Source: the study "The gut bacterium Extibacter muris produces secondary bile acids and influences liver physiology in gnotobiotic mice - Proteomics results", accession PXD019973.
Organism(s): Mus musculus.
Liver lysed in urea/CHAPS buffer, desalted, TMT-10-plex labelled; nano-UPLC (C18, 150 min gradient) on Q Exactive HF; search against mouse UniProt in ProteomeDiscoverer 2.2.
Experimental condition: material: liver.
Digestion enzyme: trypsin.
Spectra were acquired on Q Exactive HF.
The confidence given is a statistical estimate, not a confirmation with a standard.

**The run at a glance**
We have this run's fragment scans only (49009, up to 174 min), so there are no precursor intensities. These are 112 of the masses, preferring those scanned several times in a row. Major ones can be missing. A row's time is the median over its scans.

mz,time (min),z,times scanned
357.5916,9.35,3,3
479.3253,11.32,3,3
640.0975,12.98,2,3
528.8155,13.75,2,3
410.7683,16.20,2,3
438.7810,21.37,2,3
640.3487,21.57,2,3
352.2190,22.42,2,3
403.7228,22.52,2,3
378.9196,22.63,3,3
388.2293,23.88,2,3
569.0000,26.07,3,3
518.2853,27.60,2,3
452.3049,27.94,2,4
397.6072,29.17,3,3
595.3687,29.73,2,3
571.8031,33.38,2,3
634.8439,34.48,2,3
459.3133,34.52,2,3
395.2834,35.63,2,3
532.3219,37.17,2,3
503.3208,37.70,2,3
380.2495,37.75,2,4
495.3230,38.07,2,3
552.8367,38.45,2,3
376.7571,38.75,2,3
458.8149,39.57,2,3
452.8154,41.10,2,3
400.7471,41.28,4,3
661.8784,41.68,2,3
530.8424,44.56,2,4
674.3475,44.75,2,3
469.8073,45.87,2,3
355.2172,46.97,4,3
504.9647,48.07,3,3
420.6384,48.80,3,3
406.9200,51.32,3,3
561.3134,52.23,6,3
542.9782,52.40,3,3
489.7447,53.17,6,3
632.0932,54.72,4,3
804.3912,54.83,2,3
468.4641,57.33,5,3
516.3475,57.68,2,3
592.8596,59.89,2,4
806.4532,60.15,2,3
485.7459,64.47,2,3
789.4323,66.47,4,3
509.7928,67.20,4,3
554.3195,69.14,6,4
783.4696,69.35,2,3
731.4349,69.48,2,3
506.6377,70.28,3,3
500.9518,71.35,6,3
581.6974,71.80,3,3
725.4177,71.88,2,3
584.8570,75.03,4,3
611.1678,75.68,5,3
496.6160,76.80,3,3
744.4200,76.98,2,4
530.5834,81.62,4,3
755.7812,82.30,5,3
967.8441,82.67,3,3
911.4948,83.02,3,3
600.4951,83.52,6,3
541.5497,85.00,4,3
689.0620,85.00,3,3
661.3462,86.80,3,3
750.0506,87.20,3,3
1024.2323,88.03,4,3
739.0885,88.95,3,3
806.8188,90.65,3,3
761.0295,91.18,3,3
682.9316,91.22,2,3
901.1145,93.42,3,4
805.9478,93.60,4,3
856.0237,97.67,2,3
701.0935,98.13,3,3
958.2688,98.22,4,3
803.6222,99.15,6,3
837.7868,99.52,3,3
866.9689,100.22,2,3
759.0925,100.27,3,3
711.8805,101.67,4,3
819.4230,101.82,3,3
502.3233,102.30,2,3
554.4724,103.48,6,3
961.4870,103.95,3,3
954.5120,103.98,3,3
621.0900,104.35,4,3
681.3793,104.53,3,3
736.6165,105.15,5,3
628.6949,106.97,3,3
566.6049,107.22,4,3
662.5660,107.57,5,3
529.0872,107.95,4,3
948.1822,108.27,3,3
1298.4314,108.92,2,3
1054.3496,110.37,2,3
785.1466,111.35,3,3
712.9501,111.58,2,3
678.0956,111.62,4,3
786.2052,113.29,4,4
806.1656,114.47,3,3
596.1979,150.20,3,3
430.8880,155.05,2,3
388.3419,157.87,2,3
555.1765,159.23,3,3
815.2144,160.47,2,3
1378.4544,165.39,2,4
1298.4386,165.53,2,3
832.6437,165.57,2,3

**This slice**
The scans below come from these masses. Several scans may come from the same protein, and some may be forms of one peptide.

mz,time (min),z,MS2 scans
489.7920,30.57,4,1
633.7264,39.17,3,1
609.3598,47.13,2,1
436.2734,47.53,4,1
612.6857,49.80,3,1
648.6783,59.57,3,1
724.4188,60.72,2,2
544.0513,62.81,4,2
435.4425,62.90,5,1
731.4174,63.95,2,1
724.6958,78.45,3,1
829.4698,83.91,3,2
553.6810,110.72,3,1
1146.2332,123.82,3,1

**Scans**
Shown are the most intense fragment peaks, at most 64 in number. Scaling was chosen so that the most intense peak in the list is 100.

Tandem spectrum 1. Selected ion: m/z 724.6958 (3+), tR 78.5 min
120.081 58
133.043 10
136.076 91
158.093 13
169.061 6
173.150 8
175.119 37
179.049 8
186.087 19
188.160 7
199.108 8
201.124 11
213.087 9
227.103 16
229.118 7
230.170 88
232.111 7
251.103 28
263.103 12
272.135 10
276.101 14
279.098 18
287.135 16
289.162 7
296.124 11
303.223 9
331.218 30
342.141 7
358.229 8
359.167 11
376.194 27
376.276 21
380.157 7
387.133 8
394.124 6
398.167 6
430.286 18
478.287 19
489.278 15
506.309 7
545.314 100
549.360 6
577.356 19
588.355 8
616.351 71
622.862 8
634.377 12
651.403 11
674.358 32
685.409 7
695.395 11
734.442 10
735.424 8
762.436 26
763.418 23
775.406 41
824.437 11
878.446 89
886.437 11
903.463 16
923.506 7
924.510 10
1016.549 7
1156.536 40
Annotation:
- y1, 175.119
- y2, 289.162
- y3, 376.194
- y4, 489.278
- y6, 674.358
- y7, 775.406
- y8, 903.463
- y9, 1016.549
- b1, 331.218
- b2, 430.286
- b3, 545.314
- b4, 616.351
- b5, 763.418
- b6, 878.446
- b8, 1156.536
- y1-17, 158.093
- y2-17, 272.135
- y3-17, 359.167
- y8-17, 886.437
- a1, 303.223
- a4, 588.355
- a5, 735.424
- internal GQ, 186.087
- internal IS, 201.124
- internal DL, 229.118
- internal DY-28, 251.103
- internal FD, 263.103
- internal DY, 279.098
- internal QTG, 287.135
- internal DYD, 394.124
- immonium F, 120.081
- immonium Y, 136.076
- tag ion, 230.170
Sequences that fit:
  [TMT6plex]-TVDAFDYDLQTGQISNR | 99%
Source protein: Regucalcin (Rgn, Q64374)

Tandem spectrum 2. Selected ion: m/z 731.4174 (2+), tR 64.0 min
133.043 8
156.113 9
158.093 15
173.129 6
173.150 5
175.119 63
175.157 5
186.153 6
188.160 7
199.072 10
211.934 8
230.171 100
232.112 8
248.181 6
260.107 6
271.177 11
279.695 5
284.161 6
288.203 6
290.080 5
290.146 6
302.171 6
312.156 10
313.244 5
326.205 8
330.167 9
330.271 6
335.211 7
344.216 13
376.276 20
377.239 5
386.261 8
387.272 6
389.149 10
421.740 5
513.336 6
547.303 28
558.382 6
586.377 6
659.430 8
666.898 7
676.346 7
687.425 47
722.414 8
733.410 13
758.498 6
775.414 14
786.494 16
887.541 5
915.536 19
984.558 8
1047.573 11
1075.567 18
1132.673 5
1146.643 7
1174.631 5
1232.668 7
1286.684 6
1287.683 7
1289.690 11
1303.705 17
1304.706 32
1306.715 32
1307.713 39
Annotation:
- y1, 175.119
- y2, 288.203
- y3, 387.272
- y4, 547.303
- y5, 676.346
- y6, 775.414
- y7, 1132.673
- y9(2+), 666.898
- b3, 330.167
- b4, 687.425
- b5, 786.494
- b6, 915.536
- b7, 1075.567
- b8, 1174.631
- y1-17, 158.093
- y2-17, 271.177
- b2-18, 199.072
- b3-18, 312.156
- a3, 302.171
- a4, 659.430
- a5, 758.498
- a6, 887.541
- a7, 1047.573
- a8, 1146.643
- p-18(2+), 722.414
- internal VEC[Carbamidomethyl], 389.149
- internal SIK[TMT6plex], 558.382
- internal K[TMT6plex]VE, 586.377
- immonium C(cam), 133.043
- tag ion, 230.171
Sequences that fit:
  [Acetyl]-SSIK[TMT6plex]VEC[Carbamidomethyl]VLR | 99%
Source protein: Regucalcin (Rgn, Q64374)

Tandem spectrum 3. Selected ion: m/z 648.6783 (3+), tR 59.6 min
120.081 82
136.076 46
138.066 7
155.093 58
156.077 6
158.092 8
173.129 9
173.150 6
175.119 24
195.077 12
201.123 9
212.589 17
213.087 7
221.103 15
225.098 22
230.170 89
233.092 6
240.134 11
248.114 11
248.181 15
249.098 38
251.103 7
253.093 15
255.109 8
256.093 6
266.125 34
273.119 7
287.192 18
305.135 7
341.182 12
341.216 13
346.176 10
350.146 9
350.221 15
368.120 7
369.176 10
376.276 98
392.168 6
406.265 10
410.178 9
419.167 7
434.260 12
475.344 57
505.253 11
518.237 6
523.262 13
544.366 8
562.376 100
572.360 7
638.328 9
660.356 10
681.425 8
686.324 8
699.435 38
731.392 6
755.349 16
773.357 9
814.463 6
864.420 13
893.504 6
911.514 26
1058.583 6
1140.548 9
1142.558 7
Annotation:
- y1, 376.276
- y2, 475.344
- y3, 562.376
- y4, 699.435
- y4(2+), 350.221
- y5, 814.463
- y6, 911.514
- y7, 1058.583
- b2, 266.125
- b4, 410.178
- b5, 523.262
- b6, 686.324
- b7, 773.357
- y3-18, 544.366
- y4-18, 681.425
- y4-18(2+), 341.216
- y6-18, 893.504
- b2-18, 248.114
- b2-17, 249.098
- b3-18, 305.135
- b4-18, 392.168
- b5-18, 505.253
- b7-18, 755.349
- internal SL-28, 173.129
- internal SL, 201.123
- internal PD, 213.087
- internal HS, 225.098
- internal YS-18, 233.092
- internal YS, 251.103
- internal DH, 253.093
- internal QGS-18, 255.109
- internal QGS, 273.119
- internal PDH, 350.146
- immonium F, 120.081
- immonium Y, 136.076
- tag ion, 230.170
Sequences that fit:
  HQGSLYSLFPDHSVK[TMT6plex] | 99%
Source protein: Regucalcin (Rgn, Q64374)

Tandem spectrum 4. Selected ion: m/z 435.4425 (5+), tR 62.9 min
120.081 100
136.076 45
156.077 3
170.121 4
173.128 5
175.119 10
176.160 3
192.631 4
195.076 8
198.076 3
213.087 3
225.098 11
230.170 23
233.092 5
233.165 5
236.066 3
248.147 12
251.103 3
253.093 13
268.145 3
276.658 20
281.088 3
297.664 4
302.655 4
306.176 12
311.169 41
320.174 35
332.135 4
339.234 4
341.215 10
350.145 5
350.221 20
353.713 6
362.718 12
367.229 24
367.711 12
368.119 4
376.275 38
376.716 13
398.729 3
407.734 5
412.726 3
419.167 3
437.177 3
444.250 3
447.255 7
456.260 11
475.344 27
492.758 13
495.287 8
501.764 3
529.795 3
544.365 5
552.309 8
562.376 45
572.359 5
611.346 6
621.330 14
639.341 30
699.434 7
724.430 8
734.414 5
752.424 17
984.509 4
Against scan 3, the neutral mass is about 229.16 Da heavier. The peaks in common include that scan's y1, y2, y3, y4 and y4(2+). Moved by the same mass: scan 3's b2 to 495.287, b4 to 639.341, b5 to 752.424.
Annotation:
- y1, 376.275
- y2, 475.344
- y3, 562.376
- y4, 699.434
- y4(2+), 350.221
- y5(2+), 407.734
- y6(2+), 456.260
- y7(2+), 529.795
- b1, 367.229
- b2, 495.287
- b2(2+), 248.147
- b3, 552.309
- b3(2+), 276.658
- b4, 639.341
- b4(2+), 320.174
- b5, 752.424
- b5(2+), 376.716
- b7(2+), 501.764
- y3-18, 544.365
- y4-18(2+), 341.215
- y5-18(2+), 398.729
- y6-18(2+), 447.255
- b3-17(2+), 268.145
- b4-18, 621.330
- b4-18(2+), 311.169
- b5-18, 734.414
- b5-18(2+), 367.711
- b7-18, 984.509
- b7-18(2+), 492.758
- a1, 339.234
- a4, 611.346
- a5, 724.430
- internal PD, 213.087
- internal HS, 225.098
- internal YS-18, 233.092
- internal YS, 251.103
- internal DH, 253.093
- internal PDH, 350.145
- internal PDHS, 437.177
- immonium F, 120.081
- immonium Y, 136.076
- tag ion, 230.170
Sequences that fit:
  [TMT6plex]-HQGSLYSLFPDHSVK[TMT6plex] | 99%
Source protein: Regucalcin (Rgn, Q64374)

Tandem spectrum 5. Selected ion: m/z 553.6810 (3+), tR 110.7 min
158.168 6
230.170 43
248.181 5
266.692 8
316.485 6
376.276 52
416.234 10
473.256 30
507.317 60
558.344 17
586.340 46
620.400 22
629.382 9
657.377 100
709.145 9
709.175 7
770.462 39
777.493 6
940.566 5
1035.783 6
Annotation:
- y1, 376.276
- y2, 507.317
- y3, 620.400
- b2, 416.234
- b3, 473.256
- b4, 586.340
- b5, 657.377
- b6, 770.462
- b8, 940.566
- a4, 558.344
- a5, 629.382
- tag ion, 230.170
Sequences that fit:
  [TMT6plex]-ADGLAILGVLMK[TMT6plex] | 99%
Source protein: Carbonic anhydrase 1 (Ca1, P13634)

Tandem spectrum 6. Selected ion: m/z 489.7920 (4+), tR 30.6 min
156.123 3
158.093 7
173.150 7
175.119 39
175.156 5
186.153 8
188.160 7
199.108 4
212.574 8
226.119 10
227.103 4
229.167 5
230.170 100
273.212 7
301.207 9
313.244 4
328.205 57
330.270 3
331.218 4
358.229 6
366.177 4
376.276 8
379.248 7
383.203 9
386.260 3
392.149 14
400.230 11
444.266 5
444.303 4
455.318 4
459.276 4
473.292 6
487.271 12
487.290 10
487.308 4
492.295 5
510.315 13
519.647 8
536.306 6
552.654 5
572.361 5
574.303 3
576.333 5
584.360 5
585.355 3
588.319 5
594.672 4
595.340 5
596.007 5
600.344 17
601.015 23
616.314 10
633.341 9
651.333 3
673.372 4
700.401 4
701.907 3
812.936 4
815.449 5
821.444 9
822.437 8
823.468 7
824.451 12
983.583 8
Annotation:
- y1, 175.119
- y3, 400.230
- y4(2+), 379.248
- y6, 983.583
- y6(2+), 492.295
- y10(3+), 552.654
- b1, 301.207
- b2, 358.229
- b3, 487.271
- b4, 616.314
- b5(2+), 487.290
- b8(3+), 519.647
- y1-17, 158.093
- y3-17, 383.203
- a1, 273.212
- a3, 459.276
- a4, 588.319
- internal EK[TMT6plex]P, 584.360
- internal GEEK[TMT6plex], 673.372
- tag ion, 230.170
Sequences that fit:
  [TMT6plex]-AGEEK[TMT6plex]PEK[TMT6plex]PQR | 99%
Source protein: PEST proteolytic signal-containing nuclear protein (Pcnp, Q6P8I4)

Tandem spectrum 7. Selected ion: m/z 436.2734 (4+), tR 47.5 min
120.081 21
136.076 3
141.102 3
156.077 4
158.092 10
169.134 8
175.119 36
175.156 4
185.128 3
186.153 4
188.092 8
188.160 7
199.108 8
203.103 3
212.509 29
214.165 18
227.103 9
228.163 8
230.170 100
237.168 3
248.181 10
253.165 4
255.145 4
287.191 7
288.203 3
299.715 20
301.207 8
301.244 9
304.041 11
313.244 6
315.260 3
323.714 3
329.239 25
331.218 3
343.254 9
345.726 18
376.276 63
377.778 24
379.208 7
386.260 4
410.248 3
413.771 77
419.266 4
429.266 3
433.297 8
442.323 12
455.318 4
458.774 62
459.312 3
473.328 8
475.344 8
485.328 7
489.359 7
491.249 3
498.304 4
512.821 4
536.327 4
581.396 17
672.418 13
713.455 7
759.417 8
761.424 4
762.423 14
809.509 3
Annotation:
- y1, 175.119
- y4(2+), 345.726
- y5(2+), 410.248
- y6(2+), 458.774
- b1, 329.239
- b2, 442.323
- b3(2+), 299.715
- b5(2+), 413.771
- y1-17, 158.092
- b3-17, 581.396
- b5-17, 809.509
- a1, 301.244
- internal IRLD, 498.304
- tag ion, 230.170
Sequences that fit:
  [TMT6plex]-VIRLDPETGK[TMT6plex]R | 99%
Source protein: Regucalcin (Rgn, Q64374)

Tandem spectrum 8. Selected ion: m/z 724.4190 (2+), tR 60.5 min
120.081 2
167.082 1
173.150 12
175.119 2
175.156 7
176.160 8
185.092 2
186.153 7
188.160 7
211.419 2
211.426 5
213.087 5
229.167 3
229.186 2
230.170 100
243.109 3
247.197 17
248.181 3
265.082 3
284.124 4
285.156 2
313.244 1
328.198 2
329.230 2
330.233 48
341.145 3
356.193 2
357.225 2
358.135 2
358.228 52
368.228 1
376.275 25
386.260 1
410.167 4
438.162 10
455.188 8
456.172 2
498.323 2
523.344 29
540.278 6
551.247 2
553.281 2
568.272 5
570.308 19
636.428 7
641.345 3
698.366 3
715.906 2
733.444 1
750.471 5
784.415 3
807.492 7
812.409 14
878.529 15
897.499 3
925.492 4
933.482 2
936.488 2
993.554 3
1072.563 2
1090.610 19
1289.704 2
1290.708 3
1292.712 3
Annotation:
- y1, 376.275
- y2, 523.344
- y3, 636.428
- y4, 750.471
- y5, 807.492
- y6, 878.529
- y7, 993.554
- y8, 1090.610
- b1, 358.228
- b3, 570.308
- b4, 641.345
- b5, 698.366
- b6, 812.409
- b7, 925.492
- b8, 1072.563
- y4-17, 733.444
- b3-17, 553.281
- a1, 330.233
- a6, 784.415
- a7, 897.499
- p-17(2+), 715.906
- internal PD-28, 185.092
- internal PD, 213.087
- internal AGN, 243.109
- internal PDA, 284.124
- internal GNI, 285.156
- internal PDAG, 341.145
- internal AGNI, 356.193
- internal DAGN, 358.135
- internal PDAGN, 455.188
- internal PDAGNI, 568.272
- immonium F, 120.081
- tag ion, 230.170
Sequences that fit:
  [TMT6plex]-QPDAGNIFK[TMT6plex] | 99%
Source protein: Regucalcin (Rgn, Q64374)

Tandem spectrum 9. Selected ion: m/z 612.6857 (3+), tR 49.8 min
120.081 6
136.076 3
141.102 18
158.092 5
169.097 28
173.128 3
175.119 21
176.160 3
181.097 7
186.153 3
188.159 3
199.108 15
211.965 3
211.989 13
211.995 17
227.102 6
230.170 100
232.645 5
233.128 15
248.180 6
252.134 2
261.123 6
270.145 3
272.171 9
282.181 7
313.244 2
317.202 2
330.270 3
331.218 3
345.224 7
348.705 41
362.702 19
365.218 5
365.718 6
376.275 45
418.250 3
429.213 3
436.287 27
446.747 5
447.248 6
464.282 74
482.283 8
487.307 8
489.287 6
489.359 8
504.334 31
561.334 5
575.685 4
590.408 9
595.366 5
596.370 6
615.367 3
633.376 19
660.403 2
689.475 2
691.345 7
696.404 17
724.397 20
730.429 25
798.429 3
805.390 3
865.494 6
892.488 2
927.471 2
Annotation:
- y1, 376.275
- y2, 504.334
- y3, 633.376
- y4, 730.429
- y4(2+), 365.718
- b2, 464.282
- b2(2+), 232.645
- b3, 561.334
- b4, 724.397
- b4(2+), 362.702
- b6, 892.488
- b6(2+), 446.747
- y2-17, 487.307
- y3-18, 615.367
- a2, 436.287
- a4, 696.404
- internal PAL, 282.181
- internal PYPA, 429.213
- immonium Y, 136.076
- tag ion, 230.170
- b6(2+)+i, 447.248
Sequences that fit:
  [TMT6plex]-PHPYPALTPEQK[TMT6plex] | 99%
Source protein: Fructose-bisphosphate aldolase A (Aldoa, P05064)

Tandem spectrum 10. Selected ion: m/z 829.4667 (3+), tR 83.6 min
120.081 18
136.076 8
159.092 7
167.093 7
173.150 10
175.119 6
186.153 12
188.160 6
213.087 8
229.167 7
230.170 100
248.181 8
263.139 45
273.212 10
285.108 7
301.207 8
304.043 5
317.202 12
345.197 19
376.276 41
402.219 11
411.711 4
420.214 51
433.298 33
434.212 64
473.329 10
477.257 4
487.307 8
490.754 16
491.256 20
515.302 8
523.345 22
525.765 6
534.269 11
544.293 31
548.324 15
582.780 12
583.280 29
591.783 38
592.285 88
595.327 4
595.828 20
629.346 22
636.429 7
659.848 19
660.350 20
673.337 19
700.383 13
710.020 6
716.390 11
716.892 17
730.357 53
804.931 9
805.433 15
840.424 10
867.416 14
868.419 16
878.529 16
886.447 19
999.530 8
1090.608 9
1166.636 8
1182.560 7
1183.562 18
Compared with scan 8, this peptide measures about 1038.55 Da heavier. Recurring here: scan 8's y1, y2, y3, y6 and y8.
Annotation:
- y1, 376.276
- y2, 523.345
- y3, 636.429
- y6, 878.529
- y8, 1090.608
- b1, 345.197
- b2, 402.219
- b3, 515.302
- b4, 629.346
- b5, 700.383
- b7, 886.447
- b8, 999.530
- b13(2+), 804.931
- a1, 317.202
- a3, 487.307
- immonium F, 120.081
- tag ion, 230.170
- b13(2+)+i, 805.433
Sequences that fit:
  [TMT6plex]-DGLNAEGLLRQPDAGNIFK[TMT6plex] | 99%
Source protein: Regucalcin (Rgn, Q64374)

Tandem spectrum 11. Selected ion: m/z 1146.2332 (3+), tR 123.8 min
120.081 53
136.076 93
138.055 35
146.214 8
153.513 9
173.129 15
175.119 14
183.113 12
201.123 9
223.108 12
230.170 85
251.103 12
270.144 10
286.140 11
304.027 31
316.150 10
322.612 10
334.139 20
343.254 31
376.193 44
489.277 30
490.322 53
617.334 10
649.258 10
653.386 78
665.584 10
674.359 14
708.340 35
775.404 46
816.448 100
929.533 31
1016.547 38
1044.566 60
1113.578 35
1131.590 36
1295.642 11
Relative to scan 1, the neutral mass is about 1264.61 Da heavier. Recurring here: that scan's y1, y3, y4, y6, y7 and y9.
Annotation:
- y1, 175.119
- y3, 376.193
- y4, 489.277
- y5, 617.334
- y6, 674.359
- y7, 775.404
- y9, 1016.547
- b1, 343.254
- b2, 490.322
- b3, 653.386
- b4, 816.448
- b5, 929.533
- b6, 1044.566
- b7, 1131.590
- b7-18, 1113.578
- internal SL-28, 173.129
- internal SL-18, 183.113
- internal SL, 201.123
- internal SY-28, 223.108
- internal SY, 251.103
- internal VDA, 286.140
- internal IDS, 316.150
- internal DAF, 334.139
- immonium F, 120.081
- immonium Y, 136.076
- tag ion, 230.170
Sequences that fit:
  [TMT6plex]-IFYYIDSLSYTVDAFDYDLQTGQISNR | 98%
Source protein: Regucalcin (Rgn, Q64374)

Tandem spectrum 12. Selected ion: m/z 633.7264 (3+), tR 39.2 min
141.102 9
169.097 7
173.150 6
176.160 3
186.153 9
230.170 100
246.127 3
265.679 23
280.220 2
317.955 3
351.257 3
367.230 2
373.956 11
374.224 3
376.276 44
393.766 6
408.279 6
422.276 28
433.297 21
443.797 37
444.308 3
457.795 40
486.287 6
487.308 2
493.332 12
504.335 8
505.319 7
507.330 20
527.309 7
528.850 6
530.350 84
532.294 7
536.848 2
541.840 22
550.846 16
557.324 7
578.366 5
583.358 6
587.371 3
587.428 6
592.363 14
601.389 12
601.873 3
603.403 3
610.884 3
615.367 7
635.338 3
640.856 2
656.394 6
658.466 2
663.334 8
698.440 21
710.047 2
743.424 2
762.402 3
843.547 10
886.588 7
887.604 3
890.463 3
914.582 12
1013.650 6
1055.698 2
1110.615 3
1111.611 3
Annotation:
- y1, 376.276
- y2, 433.297
- y3, 530.350
- y3(2+), 265.679
- y4, 601.389
- y5, 698.440
- y10(2+), 557.324
- b1, 587.428
- b2, 658.466
- b4(2+), 393.766
- b5, 843.547
- b5(2+), 422.276
- b6, 914.582
- b6(2+), 457.795
- b7, 1013.650
- b7(2+), 507.330
- b8(2+), 550.846
- b8-18(2+), 541.840
- b9-18(2+), 592.363
- a6, 886.588
- internal PA-28, 141.102
- internal PA, 169.097
- tag ion, 230.170
Sequences that fit:
  [TMT6plex]-K[TMT6plex]AAGGAVSTPAPGK[TMT6plex] | 99%
Source protein: Nucleolar and coiled-body phosphoprotein 1 (Nolc1, E9Q5C9)
Likely interfering peptide: [TMT6plex]-GSASMVQK[TMT6plex]/2 at m/z 633.37, with b2 374.224, y2 504.335, b4 532.294, y3 603.403, b5 663.334, b6 762.402, b7 890.463

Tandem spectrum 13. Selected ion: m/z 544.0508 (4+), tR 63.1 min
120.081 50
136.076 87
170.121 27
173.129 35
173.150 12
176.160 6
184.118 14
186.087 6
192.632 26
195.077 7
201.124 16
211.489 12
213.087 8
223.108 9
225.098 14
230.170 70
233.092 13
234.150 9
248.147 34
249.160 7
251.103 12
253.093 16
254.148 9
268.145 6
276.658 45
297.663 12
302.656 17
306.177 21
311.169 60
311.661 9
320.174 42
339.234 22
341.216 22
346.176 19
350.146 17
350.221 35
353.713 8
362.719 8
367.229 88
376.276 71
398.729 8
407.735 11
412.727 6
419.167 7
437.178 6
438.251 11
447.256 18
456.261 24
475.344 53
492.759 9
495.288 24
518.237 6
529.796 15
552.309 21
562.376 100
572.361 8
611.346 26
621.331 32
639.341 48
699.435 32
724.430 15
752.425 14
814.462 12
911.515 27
The same neutral mass as scan 4, in a different charge state and at about the same time. Recurring here: scan 4's y1, y2, y3, y4, y4(2+), y5(2+), y6(2+) and y7(2+).
Annotation:
- y1, 376.276
- y2, 475.344
- y3, 562.376
- y4, 699.435
- y4(2+), 350.221
- y5, 814.462
- y5(2+), 407.735
- y6, 911.515
- y6(2+), 456.261
- y7(2+), 529.796
- b1, 367.229
- b1(2+), 184.118
- b2, 495.288
- b2(2+), 248.147
- b3, 552.309
- b3(2+), 276.658
- b4, 639.341
- b4(2+), 320.174
- b5, 752.425
- y4-18(2+), 341.216
- y5-18(2+), 398.729
- y6-18(2+), 447.256
- b3-17(2+), 268.145
- b4-18, 621.331
- b4-18(2+), 311.169
- b4-17(2+), 311.661
- b7-18(2+), 492.759
- a1, 339.234
- a4, 611.346
- a5, 724.430
- internal SL-28, 173.129
- internal QG, 186.087
- internal SL, 201.124
- internal PD, 213.087
- internal YS-28, 223.108
- internal HS, 225.098
- internal YS-18, 233.092
- internal YS, 251.103
- internal DH, 253.093
- internal PDH, 350.146
- internal PDHS, 437.178
- immonium F, 120.081
- immonium Y, 136.076
- tag ion, 230.170
Sequences that fit:
  [TMT6plex]-HQGSLYSLFPDHSVK[TMT6plex] | 99%
Source protein: Regucalcin (Rgn, Q64374)

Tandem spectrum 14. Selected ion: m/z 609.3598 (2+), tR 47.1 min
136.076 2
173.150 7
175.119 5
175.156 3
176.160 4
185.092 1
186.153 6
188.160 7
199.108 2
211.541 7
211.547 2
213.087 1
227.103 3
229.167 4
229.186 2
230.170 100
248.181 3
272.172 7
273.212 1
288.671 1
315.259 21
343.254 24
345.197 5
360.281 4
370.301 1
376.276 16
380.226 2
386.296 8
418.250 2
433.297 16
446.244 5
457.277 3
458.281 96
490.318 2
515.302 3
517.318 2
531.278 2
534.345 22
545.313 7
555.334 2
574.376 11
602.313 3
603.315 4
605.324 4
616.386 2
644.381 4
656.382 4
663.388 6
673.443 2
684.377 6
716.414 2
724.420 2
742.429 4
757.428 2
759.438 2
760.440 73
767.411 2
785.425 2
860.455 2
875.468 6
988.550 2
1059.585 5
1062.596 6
Annotation:
- y1, 376.276
- y2, 433.297
- y3, 534.345
- y4, 663.388
- y5, 760.440
- y6, 875.468
- b1, 343.254
- b2, 458.281
- b3, 555.334
- b4, 684.377
- b5, 785.425
- y3-17, 517.318
- y5-18, 742.429
- b5-18, 767.411
- a1, 315.259
- a4, 656.382
- a5, 757.428
- internal DP-28, 185.092
- internal PE-28, 199.108
- internal DP, 213.087
- internal PE, 227.103
- tag ion, 230.170
Sequences that fit:
  [TMT6plex]-LDPETGK[TMT6plex] | 99%
Source protein: Regucalcin (Rgn, Q64374)

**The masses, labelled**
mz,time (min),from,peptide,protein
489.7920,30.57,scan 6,[TMT6plex]-AGEEK[TMT6plex]PEK[TMT6plex]PQR,Pcnp
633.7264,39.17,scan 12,[TMT6plex]-K[TMT6plex]AAGGAVSTPAPGK[TMT6plex],Nolc1
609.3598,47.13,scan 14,[TMT6plex]-LDPETGK[TMT6plex],Rgn
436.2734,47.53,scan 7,[TMT6plex]-VIRLDPETGK[TMT6plex]R,Rgn
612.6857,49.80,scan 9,[TMT6plex]-PHPYPALTPEQK[TMT6plex],Aldoa
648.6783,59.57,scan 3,HQGSLYSLFPDHSVK[TMT6plex],Rgn
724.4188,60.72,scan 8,[TMT6plex]-QPDAGNIFK[TMT6plex],Rgn
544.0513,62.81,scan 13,[TMT6plex]-HQGSLYSLFPDHSVK[TMT6plex],Rgn
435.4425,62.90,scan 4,[TMT6plex]-HQGSLYSLFPDHSVK[TMT6plex],Rgn
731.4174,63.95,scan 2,[Acetyl]-SSIK[TMT6plex]VEC[Carbamidomethyl]VLR,Rgn
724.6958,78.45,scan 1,[TMT6plex]-TVDAFDYDLQTGQISNR,Rgn
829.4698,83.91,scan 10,[TMT6plex]-DGLNAEGLLRQPDAGNIFK[TMT6plex],Rgn
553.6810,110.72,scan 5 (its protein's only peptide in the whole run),[TMT6plex]-ADGLAILGVLMK[TMT6plex],Ca1 (rests on one peptide)
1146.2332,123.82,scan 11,[TMT6plex]-IFYYIDSLSYTVDAFDYDLQTGQISNR,Rgn

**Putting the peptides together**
- Scans 1, 2, 3, 4, 7, 8, 10, 11, 13 and 14: 8 peptides of Regucalcin (Rgn, Q64374). These scans cover residues 2-11, 130-144, 164-190, 224-234 and 265-283 of its 299 residues.